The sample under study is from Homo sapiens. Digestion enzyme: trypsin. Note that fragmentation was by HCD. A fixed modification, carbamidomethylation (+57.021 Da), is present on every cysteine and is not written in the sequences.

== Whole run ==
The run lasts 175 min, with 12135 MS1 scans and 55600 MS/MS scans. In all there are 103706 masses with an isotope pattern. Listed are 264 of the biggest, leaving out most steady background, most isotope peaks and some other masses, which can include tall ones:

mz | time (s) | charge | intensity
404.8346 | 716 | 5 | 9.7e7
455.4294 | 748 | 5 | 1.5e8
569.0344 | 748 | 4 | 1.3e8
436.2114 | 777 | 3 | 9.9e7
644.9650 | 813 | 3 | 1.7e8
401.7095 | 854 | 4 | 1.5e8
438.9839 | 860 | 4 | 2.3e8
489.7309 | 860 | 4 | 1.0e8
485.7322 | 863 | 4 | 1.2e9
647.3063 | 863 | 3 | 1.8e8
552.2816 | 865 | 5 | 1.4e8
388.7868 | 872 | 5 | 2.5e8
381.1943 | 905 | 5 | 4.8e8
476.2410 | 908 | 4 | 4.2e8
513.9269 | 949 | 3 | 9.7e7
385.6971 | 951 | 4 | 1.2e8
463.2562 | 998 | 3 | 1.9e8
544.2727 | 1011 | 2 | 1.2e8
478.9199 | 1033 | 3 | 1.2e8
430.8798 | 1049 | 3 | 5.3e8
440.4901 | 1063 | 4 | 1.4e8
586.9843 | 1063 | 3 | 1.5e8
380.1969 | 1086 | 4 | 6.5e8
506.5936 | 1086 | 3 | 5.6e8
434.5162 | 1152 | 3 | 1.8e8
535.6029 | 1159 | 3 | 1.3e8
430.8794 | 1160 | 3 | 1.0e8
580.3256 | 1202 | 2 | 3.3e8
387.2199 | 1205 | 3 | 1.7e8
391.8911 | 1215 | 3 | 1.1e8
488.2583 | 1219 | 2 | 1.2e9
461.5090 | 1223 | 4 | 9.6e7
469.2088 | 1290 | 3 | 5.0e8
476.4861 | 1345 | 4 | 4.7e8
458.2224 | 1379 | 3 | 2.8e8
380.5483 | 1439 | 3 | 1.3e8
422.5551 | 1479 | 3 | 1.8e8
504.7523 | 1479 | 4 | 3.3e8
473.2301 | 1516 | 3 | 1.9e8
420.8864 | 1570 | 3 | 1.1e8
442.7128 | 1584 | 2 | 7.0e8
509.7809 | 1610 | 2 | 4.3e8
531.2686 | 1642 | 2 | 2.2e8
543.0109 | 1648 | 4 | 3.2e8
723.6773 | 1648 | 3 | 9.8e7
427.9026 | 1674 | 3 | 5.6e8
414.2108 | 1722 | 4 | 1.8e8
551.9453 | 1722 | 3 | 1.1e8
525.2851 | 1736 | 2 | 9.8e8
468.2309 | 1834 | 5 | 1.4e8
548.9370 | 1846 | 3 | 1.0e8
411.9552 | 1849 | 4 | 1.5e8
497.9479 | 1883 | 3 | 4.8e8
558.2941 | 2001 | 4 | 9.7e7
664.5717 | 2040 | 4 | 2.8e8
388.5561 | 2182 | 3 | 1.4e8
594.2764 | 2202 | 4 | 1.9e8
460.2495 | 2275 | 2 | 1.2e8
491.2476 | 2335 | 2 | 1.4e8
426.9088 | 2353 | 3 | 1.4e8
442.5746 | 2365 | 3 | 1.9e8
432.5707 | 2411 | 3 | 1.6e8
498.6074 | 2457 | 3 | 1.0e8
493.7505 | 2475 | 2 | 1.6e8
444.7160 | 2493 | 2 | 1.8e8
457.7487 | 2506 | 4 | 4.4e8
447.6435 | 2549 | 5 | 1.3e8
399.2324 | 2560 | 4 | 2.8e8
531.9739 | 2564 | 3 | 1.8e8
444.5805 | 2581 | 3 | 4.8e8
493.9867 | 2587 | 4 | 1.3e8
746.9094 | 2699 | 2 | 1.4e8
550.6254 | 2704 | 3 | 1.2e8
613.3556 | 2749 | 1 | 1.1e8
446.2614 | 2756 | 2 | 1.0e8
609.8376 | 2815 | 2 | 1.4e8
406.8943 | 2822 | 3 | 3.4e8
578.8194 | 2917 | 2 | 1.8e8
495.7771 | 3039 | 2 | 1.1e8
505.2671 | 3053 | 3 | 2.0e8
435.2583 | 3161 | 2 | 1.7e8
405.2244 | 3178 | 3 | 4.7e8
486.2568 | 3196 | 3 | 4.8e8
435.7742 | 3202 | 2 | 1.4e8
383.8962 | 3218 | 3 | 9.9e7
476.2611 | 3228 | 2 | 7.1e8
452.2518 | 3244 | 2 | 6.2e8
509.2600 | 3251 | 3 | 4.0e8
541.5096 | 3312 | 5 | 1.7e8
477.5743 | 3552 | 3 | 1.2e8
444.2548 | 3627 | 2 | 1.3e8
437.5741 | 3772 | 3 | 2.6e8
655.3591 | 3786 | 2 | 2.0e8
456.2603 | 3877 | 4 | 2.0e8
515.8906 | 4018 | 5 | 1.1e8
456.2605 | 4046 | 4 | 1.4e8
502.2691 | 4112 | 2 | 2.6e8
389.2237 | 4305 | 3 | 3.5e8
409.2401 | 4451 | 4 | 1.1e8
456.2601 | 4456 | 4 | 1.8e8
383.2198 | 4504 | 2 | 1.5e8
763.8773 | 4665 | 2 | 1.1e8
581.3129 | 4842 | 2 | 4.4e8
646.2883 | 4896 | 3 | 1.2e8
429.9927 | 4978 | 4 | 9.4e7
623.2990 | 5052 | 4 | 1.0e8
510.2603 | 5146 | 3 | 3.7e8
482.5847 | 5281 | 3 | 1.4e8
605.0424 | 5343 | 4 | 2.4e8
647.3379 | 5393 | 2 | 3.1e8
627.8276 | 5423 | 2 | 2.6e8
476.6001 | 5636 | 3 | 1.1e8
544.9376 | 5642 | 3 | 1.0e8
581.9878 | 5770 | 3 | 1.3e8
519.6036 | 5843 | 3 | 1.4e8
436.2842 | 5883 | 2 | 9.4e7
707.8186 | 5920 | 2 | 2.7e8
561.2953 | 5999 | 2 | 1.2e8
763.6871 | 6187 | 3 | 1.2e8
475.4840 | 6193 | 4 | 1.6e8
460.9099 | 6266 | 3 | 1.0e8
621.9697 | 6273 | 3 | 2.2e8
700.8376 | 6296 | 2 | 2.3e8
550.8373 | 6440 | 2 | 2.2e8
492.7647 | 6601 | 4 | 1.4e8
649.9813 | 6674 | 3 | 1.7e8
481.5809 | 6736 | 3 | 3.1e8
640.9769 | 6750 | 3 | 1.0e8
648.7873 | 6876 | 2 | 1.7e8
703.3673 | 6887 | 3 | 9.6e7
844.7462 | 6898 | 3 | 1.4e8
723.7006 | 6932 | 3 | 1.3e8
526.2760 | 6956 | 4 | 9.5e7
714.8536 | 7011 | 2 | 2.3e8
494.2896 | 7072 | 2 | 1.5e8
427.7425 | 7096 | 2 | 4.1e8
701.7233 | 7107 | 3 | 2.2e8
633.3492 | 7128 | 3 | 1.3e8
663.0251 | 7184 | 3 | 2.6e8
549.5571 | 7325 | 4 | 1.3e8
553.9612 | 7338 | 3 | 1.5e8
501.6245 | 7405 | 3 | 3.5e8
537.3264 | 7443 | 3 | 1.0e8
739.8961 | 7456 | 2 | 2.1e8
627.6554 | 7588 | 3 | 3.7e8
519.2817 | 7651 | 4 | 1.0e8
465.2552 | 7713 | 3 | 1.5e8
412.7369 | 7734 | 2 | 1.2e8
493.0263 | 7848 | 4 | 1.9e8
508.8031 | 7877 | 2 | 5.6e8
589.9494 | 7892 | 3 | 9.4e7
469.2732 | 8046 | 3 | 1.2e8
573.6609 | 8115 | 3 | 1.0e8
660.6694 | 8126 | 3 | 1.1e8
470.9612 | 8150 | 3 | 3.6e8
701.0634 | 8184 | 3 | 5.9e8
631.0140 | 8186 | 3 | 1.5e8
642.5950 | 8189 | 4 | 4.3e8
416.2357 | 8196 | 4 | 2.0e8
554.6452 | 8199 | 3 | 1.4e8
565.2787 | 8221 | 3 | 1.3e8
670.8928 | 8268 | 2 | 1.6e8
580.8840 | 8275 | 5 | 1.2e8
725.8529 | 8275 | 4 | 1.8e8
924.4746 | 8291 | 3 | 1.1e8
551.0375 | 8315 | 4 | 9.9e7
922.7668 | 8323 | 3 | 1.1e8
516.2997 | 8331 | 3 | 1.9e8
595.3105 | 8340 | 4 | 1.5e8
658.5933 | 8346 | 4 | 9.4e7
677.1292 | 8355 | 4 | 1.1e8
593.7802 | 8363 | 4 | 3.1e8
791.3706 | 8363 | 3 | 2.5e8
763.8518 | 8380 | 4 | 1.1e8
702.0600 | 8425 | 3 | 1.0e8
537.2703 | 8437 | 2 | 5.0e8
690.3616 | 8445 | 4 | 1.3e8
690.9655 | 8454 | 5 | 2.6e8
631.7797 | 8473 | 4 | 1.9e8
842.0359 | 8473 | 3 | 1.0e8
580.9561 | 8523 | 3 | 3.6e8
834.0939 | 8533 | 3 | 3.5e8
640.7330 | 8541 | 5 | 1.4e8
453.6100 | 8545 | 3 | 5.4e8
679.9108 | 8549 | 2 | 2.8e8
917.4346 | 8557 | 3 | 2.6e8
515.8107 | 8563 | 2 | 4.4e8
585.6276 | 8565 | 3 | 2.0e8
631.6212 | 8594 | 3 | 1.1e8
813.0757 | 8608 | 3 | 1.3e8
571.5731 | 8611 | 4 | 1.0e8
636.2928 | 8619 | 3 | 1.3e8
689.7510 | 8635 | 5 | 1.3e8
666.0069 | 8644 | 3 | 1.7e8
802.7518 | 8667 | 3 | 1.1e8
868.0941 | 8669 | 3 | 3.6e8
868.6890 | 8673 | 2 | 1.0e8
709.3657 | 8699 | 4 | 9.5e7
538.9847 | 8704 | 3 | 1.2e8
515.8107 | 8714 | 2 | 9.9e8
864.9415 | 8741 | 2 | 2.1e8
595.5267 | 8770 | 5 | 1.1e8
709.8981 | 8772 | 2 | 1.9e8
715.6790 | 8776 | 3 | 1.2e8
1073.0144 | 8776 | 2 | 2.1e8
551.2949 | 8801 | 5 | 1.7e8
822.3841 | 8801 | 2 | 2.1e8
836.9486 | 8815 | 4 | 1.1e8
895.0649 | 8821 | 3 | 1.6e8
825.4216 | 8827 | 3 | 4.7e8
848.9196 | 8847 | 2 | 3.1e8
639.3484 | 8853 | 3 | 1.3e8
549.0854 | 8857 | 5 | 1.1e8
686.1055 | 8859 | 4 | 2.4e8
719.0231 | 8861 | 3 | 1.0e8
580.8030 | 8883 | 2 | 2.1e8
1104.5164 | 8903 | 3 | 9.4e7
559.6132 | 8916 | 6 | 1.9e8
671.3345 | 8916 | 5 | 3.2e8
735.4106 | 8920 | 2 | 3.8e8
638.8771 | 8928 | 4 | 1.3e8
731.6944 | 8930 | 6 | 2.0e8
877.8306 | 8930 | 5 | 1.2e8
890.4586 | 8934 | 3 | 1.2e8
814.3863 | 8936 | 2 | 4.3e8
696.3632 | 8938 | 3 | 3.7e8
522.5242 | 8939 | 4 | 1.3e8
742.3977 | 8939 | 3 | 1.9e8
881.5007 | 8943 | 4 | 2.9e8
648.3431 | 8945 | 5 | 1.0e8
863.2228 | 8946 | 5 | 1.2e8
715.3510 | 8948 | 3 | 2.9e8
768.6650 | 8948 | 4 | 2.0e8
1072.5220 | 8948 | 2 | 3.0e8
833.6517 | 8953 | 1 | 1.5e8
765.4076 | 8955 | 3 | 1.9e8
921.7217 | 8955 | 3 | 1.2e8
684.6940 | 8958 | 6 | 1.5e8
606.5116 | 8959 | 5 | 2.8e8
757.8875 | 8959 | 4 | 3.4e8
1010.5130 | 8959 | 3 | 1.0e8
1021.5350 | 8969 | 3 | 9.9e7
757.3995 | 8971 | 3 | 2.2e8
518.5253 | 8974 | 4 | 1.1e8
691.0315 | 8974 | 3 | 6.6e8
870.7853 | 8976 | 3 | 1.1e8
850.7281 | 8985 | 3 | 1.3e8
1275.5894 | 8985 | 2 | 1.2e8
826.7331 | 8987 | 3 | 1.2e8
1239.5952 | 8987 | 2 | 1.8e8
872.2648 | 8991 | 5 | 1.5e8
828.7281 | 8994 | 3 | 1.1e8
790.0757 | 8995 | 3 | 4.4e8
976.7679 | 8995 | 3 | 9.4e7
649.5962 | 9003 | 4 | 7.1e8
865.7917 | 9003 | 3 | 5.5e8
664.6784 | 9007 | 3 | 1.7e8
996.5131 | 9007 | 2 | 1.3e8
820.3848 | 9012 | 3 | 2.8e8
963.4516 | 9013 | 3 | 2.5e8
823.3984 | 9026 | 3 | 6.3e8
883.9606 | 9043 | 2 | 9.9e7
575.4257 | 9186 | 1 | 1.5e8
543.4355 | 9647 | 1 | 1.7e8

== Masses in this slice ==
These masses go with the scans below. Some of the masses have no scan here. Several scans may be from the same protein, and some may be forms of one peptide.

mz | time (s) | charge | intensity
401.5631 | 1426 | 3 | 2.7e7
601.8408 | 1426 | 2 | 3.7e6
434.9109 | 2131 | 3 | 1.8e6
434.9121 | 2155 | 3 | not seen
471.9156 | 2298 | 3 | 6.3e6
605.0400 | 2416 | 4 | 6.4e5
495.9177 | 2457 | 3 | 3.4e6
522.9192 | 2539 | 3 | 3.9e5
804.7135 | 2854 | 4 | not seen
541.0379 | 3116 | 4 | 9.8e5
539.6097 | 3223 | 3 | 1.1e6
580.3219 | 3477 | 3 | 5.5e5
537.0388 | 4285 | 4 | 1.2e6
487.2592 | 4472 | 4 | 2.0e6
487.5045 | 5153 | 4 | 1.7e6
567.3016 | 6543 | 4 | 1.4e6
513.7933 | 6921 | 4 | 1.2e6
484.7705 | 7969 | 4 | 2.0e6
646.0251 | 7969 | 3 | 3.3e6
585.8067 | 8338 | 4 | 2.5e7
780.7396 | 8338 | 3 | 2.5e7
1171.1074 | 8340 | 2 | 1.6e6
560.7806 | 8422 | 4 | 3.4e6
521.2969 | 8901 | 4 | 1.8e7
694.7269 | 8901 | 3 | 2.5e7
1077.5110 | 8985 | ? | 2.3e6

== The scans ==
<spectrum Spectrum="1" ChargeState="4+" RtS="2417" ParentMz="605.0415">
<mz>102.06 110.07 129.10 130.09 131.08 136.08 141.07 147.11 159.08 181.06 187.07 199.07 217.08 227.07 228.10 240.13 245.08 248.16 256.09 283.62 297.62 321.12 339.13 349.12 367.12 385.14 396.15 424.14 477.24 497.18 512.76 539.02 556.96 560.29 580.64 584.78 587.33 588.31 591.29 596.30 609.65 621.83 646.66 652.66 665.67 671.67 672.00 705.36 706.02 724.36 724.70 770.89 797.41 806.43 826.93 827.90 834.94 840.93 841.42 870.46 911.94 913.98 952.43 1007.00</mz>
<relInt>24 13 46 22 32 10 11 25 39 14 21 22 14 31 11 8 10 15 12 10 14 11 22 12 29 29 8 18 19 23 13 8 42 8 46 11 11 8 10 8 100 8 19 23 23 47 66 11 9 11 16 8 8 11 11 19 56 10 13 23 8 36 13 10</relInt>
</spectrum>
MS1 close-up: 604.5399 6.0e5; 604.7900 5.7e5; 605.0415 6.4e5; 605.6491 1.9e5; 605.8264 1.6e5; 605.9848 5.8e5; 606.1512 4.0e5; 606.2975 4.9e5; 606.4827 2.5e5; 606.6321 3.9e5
Labelled peaks: 102.06: a(1); 129.10: y(1)-18; 130.09: y(1)-17; 131.08: int. GT-28; 136.08: immonium Y; 141.07: int. GT-18; 147.11: y(1); 159.08: int. GT; 187.07: int. GE; 217.08: a(2); 227.07: b(2)-18; 245.08: b(2); 248.16: y(2); 385.14: b(4)-18; 556.96: y(16)(3+); 580.64: y(17)(3+); 609.65: y(18)(3+); 652.66: y(19)(3+); 671.67: y(20)(3+); 672.00: y(20)(3+)+i; 705.36: y(21)(3+); 724.36: y(22)(3+); 724.70: y(22)(3+)+i; 797.41: y(15)-18(2+); 806.43: y(15)(2+); 834.94: y(16)(2+); 870.46: y(17)(2+); 913.98: y(18)(2+); 952.43: b(20)(2+); 1007.00: y(20)(2+)
ID: EDGTGESAGGSPARSLTRSSTYTK selected as M+2, probability 90%

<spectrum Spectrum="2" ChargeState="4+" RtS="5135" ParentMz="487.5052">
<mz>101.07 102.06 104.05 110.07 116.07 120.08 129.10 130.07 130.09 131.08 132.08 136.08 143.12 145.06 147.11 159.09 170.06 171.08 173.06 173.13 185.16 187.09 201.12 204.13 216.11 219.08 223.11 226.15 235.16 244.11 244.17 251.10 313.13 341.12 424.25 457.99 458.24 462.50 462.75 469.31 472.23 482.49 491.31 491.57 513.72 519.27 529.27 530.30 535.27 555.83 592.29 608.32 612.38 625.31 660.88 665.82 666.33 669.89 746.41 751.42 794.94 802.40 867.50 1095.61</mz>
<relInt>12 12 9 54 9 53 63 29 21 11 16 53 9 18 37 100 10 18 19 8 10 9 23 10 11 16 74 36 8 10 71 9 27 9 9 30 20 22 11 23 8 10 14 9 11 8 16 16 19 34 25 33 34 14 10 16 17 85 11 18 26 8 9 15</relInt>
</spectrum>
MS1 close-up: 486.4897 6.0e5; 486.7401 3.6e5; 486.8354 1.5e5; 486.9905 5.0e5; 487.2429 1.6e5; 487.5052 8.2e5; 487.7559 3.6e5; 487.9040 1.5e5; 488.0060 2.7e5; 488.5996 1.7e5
Labelled peaks: 102.06: immonium E; 129.10: y(1)-18; 130.09: y(1)-17; 136.08: immonium Y; 145.06: a(2); 147.11: y(1); 159.09: immonium W; 173.06: b(2); 216.11: int. GW-28; 223.11: int. SY-28; 226.15: y(2)-18; 235.16: y(4)(2+); 244.11: int. GW; 244.17: y(2); 251.10: int. SY; 341.12: b(3)-18; 469.31: y(4); 491.31: y(8)(2+); 530.30: y(13)(3+); 555.83: y(9)(2+); 612.38: y(10)(2+); 660.88: y(11)-18(2+); 669.89: y(11)(2+); 751.42: y(12)(2+); 794.94: y(13)(2+)
ID: N[+0.9840]GWSYDIEERKVPKPK, probability 98%

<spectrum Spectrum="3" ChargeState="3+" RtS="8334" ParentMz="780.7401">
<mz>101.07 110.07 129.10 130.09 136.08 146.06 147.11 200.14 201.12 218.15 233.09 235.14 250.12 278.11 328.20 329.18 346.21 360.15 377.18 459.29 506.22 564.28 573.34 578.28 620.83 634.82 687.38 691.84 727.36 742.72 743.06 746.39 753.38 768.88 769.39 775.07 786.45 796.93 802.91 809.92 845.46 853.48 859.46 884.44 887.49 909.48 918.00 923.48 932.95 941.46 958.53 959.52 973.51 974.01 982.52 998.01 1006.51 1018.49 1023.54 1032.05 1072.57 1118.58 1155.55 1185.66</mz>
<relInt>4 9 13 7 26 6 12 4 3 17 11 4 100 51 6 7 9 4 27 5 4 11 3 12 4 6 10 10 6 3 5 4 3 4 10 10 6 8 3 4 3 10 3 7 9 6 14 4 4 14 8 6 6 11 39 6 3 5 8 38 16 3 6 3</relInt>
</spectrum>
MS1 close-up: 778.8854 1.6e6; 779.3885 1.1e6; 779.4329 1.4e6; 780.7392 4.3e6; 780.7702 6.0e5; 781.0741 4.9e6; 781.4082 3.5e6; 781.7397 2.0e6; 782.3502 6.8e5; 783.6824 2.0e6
Labelled peaks: 101.07: immonium Q; 110.07: immonium H; 129.10: y(1)-18; 130.09: y(1)-17; 136.08: immonium Y; 147.11: y(1); 200.14: y(2)-18; 201.12: y(2)-17; 218.15: y(2); 250.12: a(2); 278.11: b(2); 328.20: y(3)-18; 329.18: y(3)-17; 346.21: y(3); 360.15: b(3)-17; 377.18: b(3); 459.29: y(4); 506.22: b(4); 573.34: y(5); 578.28: b(9)(2+); 634.82: b(10)(2+); 687.38: y(6); 691.84: b(11)(2+); 727.36: b(12)(2+); 742.72: y(19)(3+); 743.06: y(19)(3+)+i; 768.88: b(13)-18(2+); 775.07: precursor-17(3+); 786.45: y(7); 796.93: y(14)(2+); 853.48: y(15)(2+); 884.44: b(15)(2+); 887.49: y(8); 909.48: y(16)-17(2+); 918.00: y(16)(2+); 932.95: b(16)-17(2+); 941.46: b(16)(2+); 958.53: y(9); 973.51: y(17)-18(2+); 974.01: y(17)-17(2+); 982.52: y(17)(2+); 998.01: b(17)(2+); 1018.49: b(8); 1023.54: y(18)-17(2+); 1032.05: y(18)(2+); 1072.57: y(10); 1155.55: b(9); 1185.66: y(11)
ID: NYVEELNRHLNATVNNLQAK, probability 99%

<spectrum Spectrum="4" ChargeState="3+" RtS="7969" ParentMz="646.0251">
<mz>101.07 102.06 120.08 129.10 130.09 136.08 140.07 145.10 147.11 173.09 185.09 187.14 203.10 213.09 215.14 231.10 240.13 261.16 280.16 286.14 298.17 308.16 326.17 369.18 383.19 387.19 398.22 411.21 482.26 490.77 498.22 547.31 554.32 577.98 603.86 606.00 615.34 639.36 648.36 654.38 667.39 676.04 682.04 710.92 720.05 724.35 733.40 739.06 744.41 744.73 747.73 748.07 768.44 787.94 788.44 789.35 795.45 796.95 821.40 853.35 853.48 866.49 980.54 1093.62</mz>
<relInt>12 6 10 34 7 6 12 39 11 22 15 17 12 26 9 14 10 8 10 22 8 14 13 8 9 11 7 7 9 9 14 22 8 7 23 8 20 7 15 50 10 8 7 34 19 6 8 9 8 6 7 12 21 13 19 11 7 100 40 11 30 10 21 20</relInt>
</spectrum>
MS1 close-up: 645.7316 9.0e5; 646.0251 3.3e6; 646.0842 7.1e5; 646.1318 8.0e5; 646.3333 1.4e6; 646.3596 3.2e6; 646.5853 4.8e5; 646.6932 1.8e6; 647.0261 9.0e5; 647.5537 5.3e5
Labelled peaks: 101.07: immonium Q; 102.06: a(1); 129.10: y(1)-18; 130.09: y(1)-17; 147.11: y(1); 187.14: int. TI-28; 203.10: a(2); 213.09: b(2)-18; 215.14: int. TI; 231.10: b(2); 261.16: y(3); 286.14: int. IGD; 326.17: b(3)-18; 383.19: b(4)-18; 387.19: int. TIGD; 398.22: y(4); 482.26: y(9)-17(2+); 490.77: y(9)(2+); 498.22: b(5)-18; 547.31: y(10)(2+); 554.32: y(5); 603.86: y(11)(2+); 654.38: y(12)(2+); 710.92: y(13)(2+); 768.44: y(14)(2+); 787.94: y(15)-18(2+); 788.44: y(15)-17(2+); 795.45: y(7); 796.95: y(15)(2+); 853.48: y(16)(2+); 866.49: y(8); 980.54: y(9); 1093.62: y(10)
ID: ETIGDLTILNAQLRHGGK, probability 99%

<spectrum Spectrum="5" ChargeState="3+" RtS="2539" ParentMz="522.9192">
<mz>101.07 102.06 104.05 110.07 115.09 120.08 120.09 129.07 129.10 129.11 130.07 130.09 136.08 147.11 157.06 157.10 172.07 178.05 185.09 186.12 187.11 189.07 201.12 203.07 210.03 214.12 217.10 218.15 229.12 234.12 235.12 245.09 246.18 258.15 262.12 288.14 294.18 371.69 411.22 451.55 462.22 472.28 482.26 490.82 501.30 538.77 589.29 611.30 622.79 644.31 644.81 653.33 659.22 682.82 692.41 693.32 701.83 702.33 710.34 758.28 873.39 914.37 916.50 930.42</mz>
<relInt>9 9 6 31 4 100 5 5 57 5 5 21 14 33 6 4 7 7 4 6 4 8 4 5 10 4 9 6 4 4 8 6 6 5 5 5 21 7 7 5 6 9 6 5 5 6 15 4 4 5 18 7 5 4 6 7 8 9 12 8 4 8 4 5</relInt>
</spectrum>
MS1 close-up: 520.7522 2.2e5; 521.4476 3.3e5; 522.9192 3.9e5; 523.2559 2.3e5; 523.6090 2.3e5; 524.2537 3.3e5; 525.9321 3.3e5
Labelled peaks: 101.07: immonium Q; 102.06: immonium E; 110.07: immonium H; 120.08: immonium F; 129.10: y(1)-18; 130.09: y(1)-17; 147.11: y(1); 234.12: a(2); 245.09: b(2)-17; 258.15: y(2)-18; 262.12: b(2); 538.77: y(8)(2+); 589.29: y(9)(2+); 644.31: y(10)-18(2+); 644.81: y(10)-17(2+); 692.41: y(5); 710.34: y(11)(2+); 916.50: y(7)
ID: FNQTCSHFRIEK, probability 99%

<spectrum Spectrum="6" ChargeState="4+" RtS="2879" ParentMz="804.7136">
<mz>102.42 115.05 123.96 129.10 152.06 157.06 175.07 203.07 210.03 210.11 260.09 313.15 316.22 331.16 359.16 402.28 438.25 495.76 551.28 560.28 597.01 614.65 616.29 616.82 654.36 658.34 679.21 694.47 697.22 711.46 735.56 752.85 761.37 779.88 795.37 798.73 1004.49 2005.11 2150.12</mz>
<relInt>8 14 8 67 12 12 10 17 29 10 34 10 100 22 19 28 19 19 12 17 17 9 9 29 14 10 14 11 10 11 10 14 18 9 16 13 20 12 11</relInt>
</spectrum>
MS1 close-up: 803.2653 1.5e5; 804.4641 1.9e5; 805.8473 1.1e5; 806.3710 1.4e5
Labelled peaks: no ion series assigned
ID: no peptide assigned

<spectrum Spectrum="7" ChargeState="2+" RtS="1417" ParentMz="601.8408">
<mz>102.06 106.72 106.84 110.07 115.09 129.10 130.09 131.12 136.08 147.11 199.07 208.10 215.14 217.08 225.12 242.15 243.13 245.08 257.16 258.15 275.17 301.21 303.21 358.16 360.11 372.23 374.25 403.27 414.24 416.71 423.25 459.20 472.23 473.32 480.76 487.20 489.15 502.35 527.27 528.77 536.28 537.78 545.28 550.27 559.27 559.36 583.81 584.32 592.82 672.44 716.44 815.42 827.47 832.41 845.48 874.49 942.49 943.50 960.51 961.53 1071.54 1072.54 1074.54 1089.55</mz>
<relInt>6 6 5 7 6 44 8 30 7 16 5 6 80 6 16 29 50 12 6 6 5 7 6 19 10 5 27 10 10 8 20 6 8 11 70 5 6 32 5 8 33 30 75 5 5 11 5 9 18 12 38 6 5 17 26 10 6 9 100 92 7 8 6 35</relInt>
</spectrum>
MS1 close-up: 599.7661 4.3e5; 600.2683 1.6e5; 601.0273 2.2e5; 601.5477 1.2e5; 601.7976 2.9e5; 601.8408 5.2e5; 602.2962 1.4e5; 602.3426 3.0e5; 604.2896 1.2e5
Labelled peaks: 129.10: y(1)-18; 130.09: y(1)-17; 147.11: y(1); 225.12: b(2)-17; 242.15: b(2); 257.16: y(2)-18; 258.15: y(2)-17; 275.17: y(2); 403.27: y(3); 559.36: y(5); 672.44: y(6); 874.49: y(8); 961.53: y(9)
ID: LQSSDLGVKQK, probability 99%

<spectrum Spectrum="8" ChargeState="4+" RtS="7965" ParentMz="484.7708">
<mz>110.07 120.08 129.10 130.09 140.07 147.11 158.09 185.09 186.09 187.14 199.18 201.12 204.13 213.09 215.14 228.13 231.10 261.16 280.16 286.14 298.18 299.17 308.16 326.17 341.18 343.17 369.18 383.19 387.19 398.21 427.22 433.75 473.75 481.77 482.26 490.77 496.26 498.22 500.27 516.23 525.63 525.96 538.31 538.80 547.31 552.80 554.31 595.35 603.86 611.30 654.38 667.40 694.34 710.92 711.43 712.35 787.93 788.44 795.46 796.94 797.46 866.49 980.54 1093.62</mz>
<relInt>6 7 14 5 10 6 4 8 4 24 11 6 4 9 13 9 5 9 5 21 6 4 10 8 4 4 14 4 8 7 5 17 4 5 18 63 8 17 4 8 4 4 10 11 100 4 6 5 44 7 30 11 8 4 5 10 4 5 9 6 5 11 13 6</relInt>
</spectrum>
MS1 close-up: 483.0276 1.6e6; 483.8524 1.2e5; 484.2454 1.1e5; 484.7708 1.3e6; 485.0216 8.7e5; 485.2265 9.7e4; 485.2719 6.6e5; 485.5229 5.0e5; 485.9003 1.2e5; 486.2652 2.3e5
Same neutral mass as scan 4, in a different charge state and at about the same time. Shared peaks include that scan's y(9), y(9)(2+), y(10), y(10)(2+), y(11)(2+), y(12)(2+), y(13)(2+) and y(15)(2+).
Labelled peaks: 110.07: immonium H; 129.10: y(1)-18; 130.09: y(1)-17; 147.11: y(1); 158.09: int. NA-28; 186.09: int. NA; 187.14: int. TI-28; 204.13: y(2); 213.09: b(2)-18; 215.14: int. TI; 228.13: int. LN; 231.10: b(2); 261.16: y(3); 286.14: int. IGD; 299.17: int. LNA; 326.17: b(3)-18; 383.19: b(4)-18; 387.19: int. TIGD; 398.21: y(4); 433.75: y(8)(2+); 482.26: y(9)-17(2+); 490.77: y(9)(2+); 498.22: b(5)-18; 516.23: b(5); 538.80: y(10)-17(2+); 547.31: y(10)(2+); 554.31: y(5); 595.35: y(11)-17(2+); 603.86: y(11)(2+); 611.30: b(6)-18; 654.38: y(12)(2+); 667.40: y(6); 710.92: y(13)(2+); 711.43: y(13)(2+)+i; 712.35: b(7)-18; 787.93: y(15)-18(2+); 788.44: y(15)-17(2+); 795.46: y(7); 796.94: y(15)(2+); 866.49: y(8); 980.54: y(9); 1093.62: y(10)
ID: ETIGDLTILNAQLRHGGK, probability 99%

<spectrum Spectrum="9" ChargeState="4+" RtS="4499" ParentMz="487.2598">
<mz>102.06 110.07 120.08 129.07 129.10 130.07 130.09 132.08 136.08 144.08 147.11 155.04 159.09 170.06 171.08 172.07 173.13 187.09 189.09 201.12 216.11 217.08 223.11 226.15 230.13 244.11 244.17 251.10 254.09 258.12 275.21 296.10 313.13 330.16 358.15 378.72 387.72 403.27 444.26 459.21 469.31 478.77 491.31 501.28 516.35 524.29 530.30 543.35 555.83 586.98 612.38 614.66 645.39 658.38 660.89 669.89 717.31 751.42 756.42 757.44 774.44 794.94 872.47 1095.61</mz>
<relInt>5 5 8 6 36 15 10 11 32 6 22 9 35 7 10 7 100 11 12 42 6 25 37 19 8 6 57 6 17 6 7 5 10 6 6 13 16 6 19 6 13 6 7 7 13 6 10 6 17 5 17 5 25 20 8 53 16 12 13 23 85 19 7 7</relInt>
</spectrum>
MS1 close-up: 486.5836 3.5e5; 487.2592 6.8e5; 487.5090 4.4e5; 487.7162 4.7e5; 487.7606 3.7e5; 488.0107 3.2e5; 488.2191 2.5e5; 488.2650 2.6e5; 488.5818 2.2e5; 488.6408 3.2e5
Relative to scan 2, the neutral mass is about 0.98 Da lighter. Recurring here: that scan's y(4), y(8)(2+), y(9)(2+), y(10)(2+), y(11)(2+), y(12)(2+), y(13)(2+) and y(13)(3+). Moved by the same mass: that scan's b(2) to 172.07.
Labelled peaks: 102.06: immonium E; 129.10: y(1)-18; 130.09: y(1)-17; 136.08: immonium Y; 144.08: a(2); 147.11: y(1); 155.04: b(2)-17; 159.09: immonium W; 172.07: b(2); 226.15: y(2)-18; 244.17: y(2); 358.15: b(3); 469.31: y(4); 491.31: y(8)(2+); 501.28: y(12)(3+); 530.30: y(13)(3+); 555.83: y(9)(2+); 612.38: y(10)(2+); 660.89: y(11)-18(2+); 669.89: y(11)(2+); 751.42: y(12)(2+); 794.94: y(13)(2+)
ID: NGWSYDIEERKVPKPK, probability 99%

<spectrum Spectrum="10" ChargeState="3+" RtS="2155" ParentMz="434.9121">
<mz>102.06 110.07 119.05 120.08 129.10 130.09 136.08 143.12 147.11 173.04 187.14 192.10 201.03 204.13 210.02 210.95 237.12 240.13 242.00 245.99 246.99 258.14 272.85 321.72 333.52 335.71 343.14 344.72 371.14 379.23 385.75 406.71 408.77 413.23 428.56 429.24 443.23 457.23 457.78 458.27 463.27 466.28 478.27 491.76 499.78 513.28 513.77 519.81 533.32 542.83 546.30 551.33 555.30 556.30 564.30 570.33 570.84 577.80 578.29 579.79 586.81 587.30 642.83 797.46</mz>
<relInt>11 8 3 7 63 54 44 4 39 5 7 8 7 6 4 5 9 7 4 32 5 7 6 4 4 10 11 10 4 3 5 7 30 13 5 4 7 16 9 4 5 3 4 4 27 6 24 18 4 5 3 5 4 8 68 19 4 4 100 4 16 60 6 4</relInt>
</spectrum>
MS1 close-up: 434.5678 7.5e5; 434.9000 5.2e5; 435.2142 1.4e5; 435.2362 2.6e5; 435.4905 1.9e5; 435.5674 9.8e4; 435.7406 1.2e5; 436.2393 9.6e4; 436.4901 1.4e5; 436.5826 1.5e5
Labelled peaks: 129.10: y(1)-18; 130.09: y(1)-17; 136.08: immonium Y; 147.11: y(1); 204.13: y(2); 237.12: a(2); 258.14: y(3)-17; 429.24: precursor-17(3+); 463.27: y(9)(2+); 519.81: y(10)(2+); 570.33: y(6); 797.46: y(8)
ID: YTLQARTPPAGK, probability 98%

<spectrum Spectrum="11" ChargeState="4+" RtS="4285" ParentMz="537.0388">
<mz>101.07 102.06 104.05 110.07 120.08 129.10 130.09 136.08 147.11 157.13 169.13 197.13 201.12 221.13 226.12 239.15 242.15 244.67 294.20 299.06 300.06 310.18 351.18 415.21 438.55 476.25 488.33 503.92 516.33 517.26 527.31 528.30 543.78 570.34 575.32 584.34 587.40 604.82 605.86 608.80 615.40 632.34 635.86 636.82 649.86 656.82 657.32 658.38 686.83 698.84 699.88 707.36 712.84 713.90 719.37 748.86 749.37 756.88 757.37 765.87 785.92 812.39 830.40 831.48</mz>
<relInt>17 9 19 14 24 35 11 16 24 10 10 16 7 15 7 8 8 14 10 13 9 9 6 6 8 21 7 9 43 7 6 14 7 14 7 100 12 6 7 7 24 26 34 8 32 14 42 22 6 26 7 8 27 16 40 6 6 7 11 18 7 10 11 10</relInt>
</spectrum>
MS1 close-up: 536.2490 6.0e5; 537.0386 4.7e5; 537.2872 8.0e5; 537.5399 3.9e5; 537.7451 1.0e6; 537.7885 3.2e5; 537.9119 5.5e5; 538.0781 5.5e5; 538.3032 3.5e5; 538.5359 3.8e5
Labelled peaks: 101.07: immonium Q; 104.05: immonium M; 120.08: b(2)-17(2+); 129.10: y(1)-18; 130.09: y(1)-17; 147.11: y(1); 169.13: int. VP-28; 197.13: int. VP; 239.15: b(2)-17; 351.18: y(7)-18(2+); 415.21: y(8)-18(2+); 476.25: y(4); 488.33: a(4); 516.33: b(4); 527.31: b(9)(2+); 575.32: y(5); 584.34: b(10)(2+); 587.40: a(5); 615.40: b(5); 632.34: y(6); 649.86: b(11)(2+); 713.90: b(12)(2+); 719.37: y(7); 756.88: y(14)-18(2+); 757.37: y(14)-17(2+); 765.87: y(14)(2+); 785.92: b(14)(2+); 830.40: y(8)-17
ID: VRIFVPARNNMQSGVNNTK, probability 99%

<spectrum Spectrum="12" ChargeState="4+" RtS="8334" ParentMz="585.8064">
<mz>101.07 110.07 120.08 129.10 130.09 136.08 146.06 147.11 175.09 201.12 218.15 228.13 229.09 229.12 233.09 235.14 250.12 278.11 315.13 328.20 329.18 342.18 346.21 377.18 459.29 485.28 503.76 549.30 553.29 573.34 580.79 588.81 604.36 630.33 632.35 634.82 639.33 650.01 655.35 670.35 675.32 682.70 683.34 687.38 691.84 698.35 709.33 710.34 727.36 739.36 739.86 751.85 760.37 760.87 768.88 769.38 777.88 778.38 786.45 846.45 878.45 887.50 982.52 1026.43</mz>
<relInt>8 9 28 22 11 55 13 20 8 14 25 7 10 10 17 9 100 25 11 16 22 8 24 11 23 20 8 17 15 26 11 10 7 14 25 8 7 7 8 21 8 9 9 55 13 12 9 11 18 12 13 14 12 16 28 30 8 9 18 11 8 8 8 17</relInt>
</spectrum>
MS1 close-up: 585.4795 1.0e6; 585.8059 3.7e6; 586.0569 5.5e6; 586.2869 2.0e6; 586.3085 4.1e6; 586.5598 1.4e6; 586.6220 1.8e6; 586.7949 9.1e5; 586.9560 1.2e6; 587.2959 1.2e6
The same neutral mass as scan 3, in a different charge state and at about the same time. Shared peaks include scan 3's y(2), y(3), y(4), y(5), y(6), y(7), y(8) and y(17)(2+).
Labelled peaks: 101.07: immonium Q; 110.07: immonium H; 129.10: y(1)-18; 130.09: y(1)-17; 136.08: immonium Y; 147.11: y(1); 201.12: y(2)-17; 218.15: y(2); 228.13: int. LN; 229.09: int. NN; 229.12: int. VE; 250.12: a(2); 278.11: b(2); 328.20: y(3)-18; 329.18: y(3)-17; 342.18: int. NNL; 346.21: y(3); 377.18: b(3); 459.29: y(4); 573.34: y(5); 634.82: b(10)(2+); 655.35: y(17)(3+); 670.35: y(6)-17; 687.38: y(6); 691.84: b(11)(2+); 727.36: b(12)(2+); 768.88: b(13)-18(2+); 769.38: b(13)-18(2+)+i; 777.88: b(13)(2+); 778.38: b(13)(2+)+i; 786.45: y(7); 887.50: y(8); 982.52: y(17)(2+)
ID: NYVEELNRHLNATVNNLQAK, probability 99%

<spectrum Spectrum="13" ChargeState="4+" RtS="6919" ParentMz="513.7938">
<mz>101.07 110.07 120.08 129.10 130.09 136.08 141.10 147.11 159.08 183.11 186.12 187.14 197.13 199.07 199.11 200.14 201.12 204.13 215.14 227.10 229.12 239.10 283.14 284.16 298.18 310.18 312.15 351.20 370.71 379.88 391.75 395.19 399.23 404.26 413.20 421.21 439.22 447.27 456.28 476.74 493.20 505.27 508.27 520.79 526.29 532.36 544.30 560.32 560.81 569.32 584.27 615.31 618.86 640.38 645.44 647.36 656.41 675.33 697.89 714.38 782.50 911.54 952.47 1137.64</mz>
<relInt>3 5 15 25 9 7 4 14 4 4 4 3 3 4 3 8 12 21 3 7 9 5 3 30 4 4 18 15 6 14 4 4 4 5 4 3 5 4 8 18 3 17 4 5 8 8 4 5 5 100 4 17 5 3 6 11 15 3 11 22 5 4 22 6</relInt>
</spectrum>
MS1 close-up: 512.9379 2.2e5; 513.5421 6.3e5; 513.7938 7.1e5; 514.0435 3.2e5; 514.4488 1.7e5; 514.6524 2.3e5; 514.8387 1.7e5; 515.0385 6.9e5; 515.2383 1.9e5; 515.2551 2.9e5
Labelled peaks: 110.07: immonium H; 129.10: y(1)-18; 130.09: y(1)-17; 147.11: y(1); 159.08: int. TG; 187.14: int. IT-28; 197.13: int. VP; 199.11: int. PE-28; 201.12: a(2); 215.14: int. IT; 227.10: int. PE; 229.12: b(2); 379.88: y(9)(3+); 391.75: y(6)(2+); 404.26: y(3); 447.27: y(7)-18(2+); 456.28: y(7)(2+); 520.79: y(8)(2+); 526.29: b(5)-18; 532.36: y(4); 544.30: b(5); 560.32: y(9)-18(2+); 560.81: y(9)-17(2+); 569.32: y(9)(2+); 618.86: y(10)(2+); 645.44: y(5); 647.36: y(11)(2+); 697.89: y(12)(2+); 782.50: y(6); 911.54: y(7); 1137.64: y(9)
ID: LDITTLTGVPEEHIKTRK selected as M+1, probability 99%

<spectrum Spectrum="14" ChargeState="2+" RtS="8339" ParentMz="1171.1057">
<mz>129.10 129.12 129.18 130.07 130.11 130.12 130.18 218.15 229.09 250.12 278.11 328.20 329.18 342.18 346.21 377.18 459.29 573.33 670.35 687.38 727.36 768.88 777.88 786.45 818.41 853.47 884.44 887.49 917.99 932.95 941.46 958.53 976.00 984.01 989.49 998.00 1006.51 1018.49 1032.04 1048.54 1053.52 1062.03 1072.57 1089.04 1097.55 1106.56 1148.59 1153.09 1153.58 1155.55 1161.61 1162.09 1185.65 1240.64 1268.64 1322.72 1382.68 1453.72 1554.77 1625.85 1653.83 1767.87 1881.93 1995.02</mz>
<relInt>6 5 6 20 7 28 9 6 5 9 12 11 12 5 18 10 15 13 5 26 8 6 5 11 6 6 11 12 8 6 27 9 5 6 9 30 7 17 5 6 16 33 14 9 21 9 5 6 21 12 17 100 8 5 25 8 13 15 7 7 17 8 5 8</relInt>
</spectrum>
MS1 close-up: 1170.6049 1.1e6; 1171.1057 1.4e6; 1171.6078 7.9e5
Labelled peaks: 129.10: y(1)-18; 218.15: y(2); 229.09: int. NN; 250.12: a(2); 278.11: b(2); 328.20: y(3)-18; 329.18: y(3)-17; 342.18: int. NNL; 346.21: y(3); 377.18: b(3); 459.29: y(4); 573.33: y(5); 670.35: y(6)-17; 687.38: y(6); 727.36: b(12)(2+); 768.88: b(13)-18(2+); 777.88: b(13)(2+); 786.45: y(7); 818.41: b(14)-18(2+); 853.47: y(15)(2+); 884.44: b(15)(2+); 887.49: y(8); 917.99: y(16)(2+); 932.95: b(16)-17(2+); 941.46: b(16)(2+); 958.53: y(9); 989.49: b(17)-17(2+); 998.00: b(17)(2+); 1018.49: b(8); 1032.04: y(18)(2+); 1053.52: b(18)-17(2+); 1062.03: b(18)(2+); 1072.57: y(10); 1089.04: b(19)-17(2+); 1097.55: b(19)(2+); 1155.55: b(9); 1161.61: precursor-18(2+); 1162.09: precursor-17(2+); 1185.65: y(11); 1240.64: a(10); 1268.64: b(10); 1322.72: y(12); 1382.68: b(11); 1453.72: b(12); 1554.77: b(13); 1625.85: a(14); 1653.83: b(14); 1767.87: b(15); 1881.93: b(16); 1995.02: b(17)
ID: NYVEELNRHLNATVNNLQAK selected as M+1, probability 99%

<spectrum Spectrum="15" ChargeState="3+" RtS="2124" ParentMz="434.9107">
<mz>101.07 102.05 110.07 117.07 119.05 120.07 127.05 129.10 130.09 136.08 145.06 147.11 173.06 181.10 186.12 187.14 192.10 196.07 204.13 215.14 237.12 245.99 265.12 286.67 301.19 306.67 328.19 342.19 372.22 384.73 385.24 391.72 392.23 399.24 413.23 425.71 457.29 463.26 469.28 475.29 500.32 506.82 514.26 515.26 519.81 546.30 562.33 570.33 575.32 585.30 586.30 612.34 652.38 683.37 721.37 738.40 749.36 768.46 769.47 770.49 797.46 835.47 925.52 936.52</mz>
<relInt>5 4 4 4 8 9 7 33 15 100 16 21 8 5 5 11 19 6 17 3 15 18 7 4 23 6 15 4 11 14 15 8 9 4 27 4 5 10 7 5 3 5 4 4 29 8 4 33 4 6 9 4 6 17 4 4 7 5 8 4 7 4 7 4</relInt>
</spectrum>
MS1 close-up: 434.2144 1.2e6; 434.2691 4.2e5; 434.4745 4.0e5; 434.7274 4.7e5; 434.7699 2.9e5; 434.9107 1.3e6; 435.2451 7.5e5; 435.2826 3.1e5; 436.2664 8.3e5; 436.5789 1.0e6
The same precursor as scan 10. Shared peaks include scan 10's y(1), y(2), y(6), y(8), y(9)(2+) and y(10)(2+).
Labelled peaks: 101.07: immonium Q; 129.10: y(1)-18; 130.09: y(1)-17; 136.08: immonium Y; 147.11: y(1); 186.12: y(2)-18; 187.14: int. TL-28; 204.13: y(2); 215.14: int. TL; 237.12: a(2); 265.12: b(2); 372.22: y(4); 399.24: y(8)(2+); 463.26: y(9)(2+); 469.28: y(5); 519.81: y(10)(2+); 570.33: y(6); 797.46: y(8); 925.52: y(9)
ID: YTLQARTPPAGK, probability 99%

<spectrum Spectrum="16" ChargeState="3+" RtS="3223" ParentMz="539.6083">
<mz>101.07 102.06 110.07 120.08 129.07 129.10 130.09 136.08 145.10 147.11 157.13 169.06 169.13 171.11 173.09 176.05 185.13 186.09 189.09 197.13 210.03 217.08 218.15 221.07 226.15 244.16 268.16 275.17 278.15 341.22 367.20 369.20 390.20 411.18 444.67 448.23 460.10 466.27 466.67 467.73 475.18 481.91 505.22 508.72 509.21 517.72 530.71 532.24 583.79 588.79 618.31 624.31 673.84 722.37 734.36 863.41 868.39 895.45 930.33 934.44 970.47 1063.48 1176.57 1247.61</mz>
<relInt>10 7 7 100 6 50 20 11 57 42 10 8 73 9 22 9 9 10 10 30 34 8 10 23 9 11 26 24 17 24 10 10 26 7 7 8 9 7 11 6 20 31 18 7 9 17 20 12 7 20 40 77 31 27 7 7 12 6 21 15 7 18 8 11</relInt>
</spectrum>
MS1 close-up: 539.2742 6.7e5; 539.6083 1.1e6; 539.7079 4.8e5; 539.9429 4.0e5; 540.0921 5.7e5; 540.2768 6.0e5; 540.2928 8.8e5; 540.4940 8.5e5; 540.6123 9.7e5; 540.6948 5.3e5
Labelled peaks: 102.06: immonium E; 129.10: y(1)-18; 130.09: y(1)-17; 145.10: a(2); 147.11: y(1); 173.09: b(2); 268.16: int. APV; 278.15: y(2); 467.73: y(8)(2+); 481.91: y(13)(3+); 532.24: y(9)(2+); 588.79: y(10)(2+); 624.31: y(11)(2+); 673.84: y(12)(2+); 722.37: y(13)(2+); 734.36: y(6); 863.41: y(7); 934.44: y(8); 1063.48: y(9); 1176.57: y(10); 1247.61: y(11)
ID: TAPVALEAENRGEMK selected as M+1, probability 99%

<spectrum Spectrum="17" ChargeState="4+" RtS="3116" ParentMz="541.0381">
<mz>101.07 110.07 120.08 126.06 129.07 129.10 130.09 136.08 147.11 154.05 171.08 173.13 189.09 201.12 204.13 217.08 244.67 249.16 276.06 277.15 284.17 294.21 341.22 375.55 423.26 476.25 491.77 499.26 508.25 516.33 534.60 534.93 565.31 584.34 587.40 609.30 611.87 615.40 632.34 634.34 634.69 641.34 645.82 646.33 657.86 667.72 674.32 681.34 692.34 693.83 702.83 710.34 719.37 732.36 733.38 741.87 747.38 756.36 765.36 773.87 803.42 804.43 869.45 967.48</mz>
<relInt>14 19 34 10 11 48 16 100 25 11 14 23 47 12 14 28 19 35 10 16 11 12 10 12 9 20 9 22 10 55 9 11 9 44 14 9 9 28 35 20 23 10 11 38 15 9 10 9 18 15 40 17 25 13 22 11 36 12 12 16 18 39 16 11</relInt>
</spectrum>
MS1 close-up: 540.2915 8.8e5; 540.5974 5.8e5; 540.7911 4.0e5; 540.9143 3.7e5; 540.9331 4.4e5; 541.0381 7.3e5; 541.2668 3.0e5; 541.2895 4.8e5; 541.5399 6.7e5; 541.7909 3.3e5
Relative to scan 11, the neutral mass is about 16.00 Da heavier. The peaks in common include scan 11's b(4), b(5), b(10)(2+), y(1), y(4), y(6) and y(7). Moved by the same mass, divided by the ion's charge: scan 11's b(11)(2+) to 657.86, y(14)(2+) to 773.87.
Labelled peaks: 101.07: immonium Q; 120.08: b(2)-17(2+); 129.10: y(1)-18; 130.09: y(1)-17; 147.11: y(1); 476.25: y(4); 516.33: b(4); 584.34: b(10)(2+); 587.40: a(5); 615.40: b(5); 632.34: y(6); 657.86: b(11)(2+); 719.37: y(7); 741.87: y(14)-64(2+); 765.36: y(14)-17(2+); 773.87: y(14)(2+)
ID: VRIFVPARNNM[+15.9949]QSGVNNTK, probability 90%

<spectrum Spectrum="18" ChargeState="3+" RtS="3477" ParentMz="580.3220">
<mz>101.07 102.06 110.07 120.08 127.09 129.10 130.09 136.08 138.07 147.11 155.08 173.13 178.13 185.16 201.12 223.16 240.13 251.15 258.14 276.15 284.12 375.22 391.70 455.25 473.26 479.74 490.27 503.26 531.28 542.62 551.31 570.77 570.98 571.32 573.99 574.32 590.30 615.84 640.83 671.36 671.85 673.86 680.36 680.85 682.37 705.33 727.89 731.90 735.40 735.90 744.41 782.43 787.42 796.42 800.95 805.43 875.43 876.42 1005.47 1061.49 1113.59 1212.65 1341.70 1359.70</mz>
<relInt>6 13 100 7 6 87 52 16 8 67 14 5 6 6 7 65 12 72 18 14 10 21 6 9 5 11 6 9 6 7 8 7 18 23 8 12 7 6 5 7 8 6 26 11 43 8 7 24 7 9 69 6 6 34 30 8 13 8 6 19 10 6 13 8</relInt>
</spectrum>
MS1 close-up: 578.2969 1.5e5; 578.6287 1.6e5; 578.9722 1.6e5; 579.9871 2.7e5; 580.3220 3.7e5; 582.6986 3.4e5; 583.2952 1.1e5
Labelled peaks: 101.07: immonium Q; 102.06: immonium E; 110.07: immonium H; 129.10: y(1)-18; 130.09: y(1)-17; 147.11: y(1); 223.16: a(2); 251.15: b(2); 258.14: y(2)-18; 276.15: y(2); 375.22: y(3); 551.31: y(9)(2+); 573.99: precursor-18(3+); 574.32: precursor-18(3+)+i; 615.84: y(10)(2+); 671.36: y(11)-18(2+); 671.85: y(11)-17(2+); 673.86: b(11)-17(2+); 680.36: y(11)(2+); 682.37: b(11)(2+); 731.90: b(12)(2+); 735.40: y(12)-18(2+); 735.90: y(12)-17(2+); 744.41: y(12)(2+); 787.42: b(13)-18(2+); 796.42: b(13)(2+); 800.95: y(13)(2+); 1212.65: y(10)-18; 1341.70: y(11)-18; 1359.70: y(11)
ID: HLKEETQLRLDVEK selected as M+1, probability 99%

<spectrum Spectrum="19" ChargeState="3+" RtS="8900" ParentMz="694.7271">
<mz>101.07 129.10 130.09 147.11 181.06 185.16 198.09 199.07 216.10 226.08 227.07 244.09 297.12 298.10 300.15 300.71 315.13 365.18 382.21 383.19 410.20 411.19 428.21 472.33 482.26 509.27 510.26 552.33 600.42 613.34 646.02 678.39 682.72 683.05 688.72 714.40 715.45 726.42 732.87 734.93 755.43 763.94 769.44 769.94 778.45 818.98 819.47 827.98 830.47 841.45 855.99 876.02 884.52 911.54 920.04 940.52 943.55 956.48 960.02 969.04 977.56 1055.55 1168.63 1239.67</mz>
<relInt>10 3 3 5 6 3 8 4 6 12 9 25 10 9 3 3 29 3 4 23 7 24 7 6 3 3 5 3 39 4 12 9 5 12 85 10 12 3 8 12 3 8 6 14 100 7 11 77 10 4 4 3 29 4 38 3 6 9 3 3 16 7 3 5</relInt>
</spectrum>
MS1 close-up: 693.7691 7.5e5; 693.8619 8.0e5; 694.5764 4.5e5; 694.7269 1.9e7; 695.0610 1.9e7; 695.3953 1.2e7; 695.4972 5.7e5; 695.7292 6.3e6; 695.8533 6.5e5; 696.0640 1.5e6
Labelled peaks: 101.07: a(1); 129.10: y(1)-18; 130.09: y(1)-17; 147.11: y(1); 216.10: a(2); 226.08: b(2)-18; 227.07: b(2)-17; 244.09: b(2); 297.12: b(3)-18; 298.10: b(3)-17; 300.15: int. DAL; 300.71: y(5)(2+); 315.13: b(3); 410.20: b(4)-18; 411.19: b(4)-17; 428.21: b(4); 509.27: b(5)-18; 510.26: b(5)-17; 600.42: y(5); 678.39: y(11)(2+); 688.72: precursor-18(3+); 715.45: y(6); 726.42: y(12)-17(2+); 732.87: b(13)-18(2+); 734.93: y(12)(2+); 769.44: y(13)-18(2+); 769.94: y(13)-17(2+); 778.45: y(13)(2+); 818.98: y(14)-18(2+); 819.47: y(14)-17(2+); 827.98: y(14)(2+); 830.47: y(7); 876.02: y(15)-17(2+); 884.52: y(15)(2+); 920.04: y(16)(2+); 943.55: y(8); 960.02: b(17)-17(2+); 969.04: y(17)-17(2+); 977.56: y(17)(2+)
ID: QDALVSLRQQLDDLRALK, probability 99%

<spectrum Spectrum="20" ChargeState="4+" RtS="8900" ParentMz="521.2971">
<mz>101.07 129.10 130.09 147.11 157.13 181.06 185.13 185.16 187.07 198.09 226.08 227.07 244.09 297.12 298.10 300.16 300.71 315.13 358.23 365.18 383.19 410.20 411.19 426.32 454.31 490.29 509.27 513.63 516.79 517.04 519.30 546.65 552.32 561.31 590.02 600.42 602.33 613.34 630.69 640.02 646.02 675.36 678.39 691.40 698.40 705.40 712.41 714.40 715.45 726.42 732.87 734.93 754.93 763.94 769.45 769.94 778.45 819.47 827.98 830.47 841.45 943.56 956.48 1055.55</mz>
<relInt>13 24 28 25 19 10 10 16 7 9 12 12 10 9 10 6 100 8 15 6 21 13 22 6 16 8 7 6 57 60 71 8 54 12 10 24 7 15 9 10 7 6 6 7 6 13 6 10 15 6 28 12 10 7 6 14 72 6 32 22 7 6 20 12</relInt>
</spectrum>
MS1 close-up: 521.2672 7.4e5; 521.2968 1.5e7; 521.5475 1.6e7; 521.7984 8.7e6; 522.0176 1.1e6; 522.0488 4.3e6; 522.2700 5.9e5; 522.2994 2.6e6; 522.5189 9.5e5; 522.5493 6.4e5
The same neutral mass as scan 19, at another charge and at about the same time. The peaks in common include scan 19's y(5)(2+), y(6), y(7), y(8), y(11)(2+), y(12)(2+), y(13)(2+) and y(14)(2+).
Labelled peaks: 101.07: a(1); 129.10: y(1)-18; 130.09: y(1)-17; 147.11: y(1); 157.13: int. AL-28; 185.13: int. AL; 187.07: int. DA; 226.08: b(2)-18; 227.07: b(2)-17; 244.09: b(2); 297.12: b(3)-18; 298.10: b(3)-17; 300.16: int. DAL; 300.71: y(5)(2+); 315.13: b(3); 358.23: y(6)(2+); 410.20: b(4)-18; 411.19: b(4)-17; 454.31: int. LRAL; 490.29: y(12)(3+); 509.27: b(5)-18; 516.79: precursor-18(4+); 517.04: precursor-17(4+); 519.30: y(13)(3+); 552.32: y(14)(3+); 561.31: b(10)-18(2+); 590.02: y(15)(3+); 600.42: y(5); 646.02: b(17)(3+); 675.36: b(12)-18(2+); 678.39: y(11)(2+); 715.45: y(6); 726.42: y(12)-17(2+); 732.87: b(13)-18(2+); 734.93: y(12)(2+); 769.45: y(13)-18(2+); 769.94: y(13)-17(2+); 778.45: y(13)(2+); 819.47: y(14)-17(2+); 827.98: y(14)(2+); 830.47: y(7); 943.56: y(8)
ID: QDALVSLRQQLDDLRALK, probability 99%

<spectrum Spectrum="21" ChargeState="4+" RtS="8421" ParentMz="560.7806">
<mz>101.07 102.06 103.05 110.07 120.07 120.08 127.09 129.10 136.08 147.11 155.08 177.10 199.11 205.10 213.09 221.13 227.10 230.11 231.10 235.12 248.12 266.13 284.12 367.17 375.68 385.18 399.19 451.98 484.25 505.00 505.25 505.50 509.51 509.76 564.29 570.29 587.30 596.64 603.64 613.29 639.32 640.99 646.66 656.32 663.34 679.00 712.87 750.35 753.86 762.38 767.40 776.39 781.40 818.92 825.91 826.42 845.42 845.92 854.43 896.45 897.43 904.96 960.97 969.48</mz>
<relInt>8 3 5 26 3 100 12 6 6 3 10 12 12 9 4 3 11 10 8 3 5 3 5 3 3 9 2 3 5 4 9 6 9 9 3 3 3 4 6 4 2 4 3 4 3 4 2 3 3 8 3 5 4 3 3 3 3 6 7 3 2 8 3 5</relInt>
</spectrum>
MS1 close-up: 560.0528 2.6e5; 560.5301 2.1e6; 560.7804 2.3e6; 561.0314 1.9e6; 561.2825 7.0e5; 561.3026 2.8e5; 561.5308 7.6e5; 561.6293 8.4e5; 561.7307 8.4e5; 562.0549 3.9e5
Labelled peaks: 101.07: immonium Q; 102.06: y(1)-18; 110.07: immonium H; 120.07: y(1); 120.08: immonium F; 127.09: int. GP-28; 155.08: int. GP; 177.10: a(2); 199.11: int. PE-28; 205.10: b(2); 227.10: int. PE; 230.11: y(2)-18; 231.10: y(2)-17; 248.12: y(2); 266.13: int. HQ; 284.12: int. GPE; 367.17: y(3)-18; 375.68: y(6)(2+); 385.18: y(3); 399.19: int. PETA; 484.25: y(4); 509.51: y(17)(4+); 509.76: y(17)(4+)+i; 603.64: y(15)(3+); 613.29: y(5); 646.66: y(16)(3+); 663.34: b(12)-17(2+); 679.00: y(17)(3+); 750.35: y(6); 753.86: y(12)-17(2+); 762.38: y(12)(2+); 818.92: y(13)(2+); 845.42: y(14)-18(2+); 845.92: y(14)-17(2+); 854.43: y(14)(2+); 896.45: y(15)-17(2+); 904.96: y(15)(2+); 960.97: y(16)-17(2+); 969.48: y(16)(2+)
ID: FGPETAIPRELMFHEVHQT selected as M+1, probability 99%

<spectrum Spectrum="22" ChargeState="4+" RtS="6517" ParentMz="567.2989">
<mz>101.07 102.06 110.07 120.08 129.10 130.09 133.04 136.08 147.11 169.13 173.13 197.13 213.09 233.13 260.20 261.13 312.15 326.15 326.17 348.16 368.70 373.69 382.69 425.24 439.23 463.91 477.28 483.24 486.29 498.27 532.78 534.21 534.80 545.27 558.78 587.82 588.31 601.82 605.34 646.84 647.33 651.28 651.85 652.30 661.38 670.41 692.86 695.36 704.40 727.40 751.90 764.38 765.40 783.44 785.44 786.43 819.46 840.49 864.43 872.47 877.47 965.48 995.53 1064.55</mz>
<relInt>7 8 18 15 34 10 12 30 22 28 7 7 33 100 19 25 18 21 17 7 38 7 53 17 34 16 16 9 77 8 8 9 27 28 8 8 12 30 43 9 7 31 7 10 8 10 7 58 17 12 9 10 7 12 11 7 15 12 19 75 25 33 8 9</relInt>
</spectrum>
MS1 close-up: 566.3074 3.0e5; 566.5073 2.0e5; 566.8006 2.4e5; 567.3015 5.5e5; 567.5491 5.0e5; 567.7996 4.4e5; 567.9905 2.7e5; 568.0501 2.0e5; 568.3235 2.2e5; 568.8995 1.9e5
Labelled peaks: 101.07: immonium Q; 102.06: a(1); 110.07: immonium H; 129.10: y(1)-18; 130.09: y(1)-17; 133.04: immonium C(cam); 147.11: y(1); 213.09: int. PD; 326.15: b(5)(2+); 326.17: int. LPD; 373.69: b(6)-18(2+); 382.69: b(6)(2+); 425.24: int. PDIV; 439.23: b(7)(2+); 463.91: y(12)(3+); 477.28: y(4); 483.24: y(8)(2+); 532.78: y(9)(2+); 545.27: b(9)(2+); 588.31: y(5)-17; 601.82: b(10)(2+); 605.34: y(5); 646.84: y(11)(2+); 692.86: b(12)-18(2+); 695.36: y(12)(2+); 704.40: y(6); 751.90: y(13)(2+); 764.38: b(6); 864.43: y(7); 877.47: b(7); 965.48: y(8); 1064.55: y(9)
ID: ENRNHLLPDIVTCVQSSRK, probability 99%
Probable co-eluting peptide: M[+15.9949]ISDAIPELK/2 at m/z 566.80, with 260.20: y(2); 261.13: b(2); 348.16: b(3); 486.29: y(4); 670.41: y(6); 785.44: y(7); 872.47: y(8)

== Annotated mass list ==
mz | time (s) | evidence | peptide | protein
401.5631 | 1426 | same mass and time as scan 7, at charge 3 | LQSSDLGVKQK | RUFY3
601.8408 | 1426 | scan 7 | LQSSDLGVKQK | RUFY3
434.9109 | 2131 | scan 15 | YTLQARTPPAGK | CNTN2
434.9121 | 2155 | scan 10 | YTLQARTPPAGK | CNTN2
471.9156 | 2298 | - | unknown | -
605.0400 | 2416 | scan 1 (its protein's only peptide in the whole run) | EDGTGESAGGSPARSLTRSSTYTK selected as M+2 | SNPH (rests on one peptide)
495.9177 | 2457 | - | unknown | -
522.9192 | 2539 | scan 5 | FNQTCSHFRIEK | PARP14
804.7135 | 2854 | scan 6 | unknown | -
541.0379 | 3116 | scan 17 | VRIFVPARNNM[+15.9949]QSGVNNTK | NDUFS4
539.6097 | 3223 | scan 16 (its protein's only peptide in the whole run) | TAPVALEAENRGEMK selected as M+1 | SYTL2 (rests on one peptide)
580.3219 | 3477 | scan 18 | HLKEETQLRLDVEK selected as M+1 | RUFY3
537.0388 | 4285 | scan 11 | VRIFVPARNNMQSGVNNTK | NDUFS4
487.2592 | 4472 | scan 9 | NGWSYDIEERKVPKPK | NDUFS4
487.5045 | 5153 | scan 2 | N[+0.9840]GWSYDIEERKVPKPK | NDUFS4
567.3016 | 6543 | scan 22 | ENRNHLLPDIVTCVQSSRK | NTPCR
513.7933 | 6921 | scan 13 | LDITTLTGVPEEHIKTRK selected as M+1 | NDUFS4
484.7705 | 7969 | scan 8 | ETIGDLTILNAQLRHGGK | CNTN2
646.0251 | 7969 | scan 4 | ETIGDLTILNAQLRHGGK | CNTN2
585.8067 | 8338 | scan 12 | NYVEELNRHLNATVNNLQAK | RUFY3
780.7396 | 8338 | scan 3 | NYVEELNRHLNATVNNLQAK | RUFY3
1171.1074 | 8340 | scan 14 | NYVEELNRHLNATVNNLQAK selected as M+1 | RUFY3
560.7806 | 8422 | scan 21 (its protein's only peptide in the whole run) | FGPETAIPRELMFHEVHQT selected as M+1 | COQ10A (rests on one peptide)
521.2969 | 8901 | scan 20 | QDALVSLRQQLDDLRALK | RUFY3
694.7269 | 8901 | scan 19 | QDALVSLRQQLDDLRALK | RUFY3
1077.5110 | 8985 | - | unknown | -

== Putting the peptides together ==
- Scans 2, 9, 11, 13 and 17: 3 peptides of NADH dehydrogenase [ubiquinone] iron-sulfur protein 4, mitochondrial (NDUFS4, O43181). These scans cover residues 59-95 and 141-156 of its 175 residues.
- Scans 3, 7, 12, 14, 18, 19 and 20: 4 peptides of Protein RUFY3 (RUFY3, Q7L099). These scans cover residues 265-284, 348-361, 388-405 and 412-422 of its 469 residues.
- Scans 4, 8, 10 and 15: 2 peptides of Contactin-2 (CNTN2, Q02246). These scans cover residues 567-584 and 641-652 of its 1040 residues.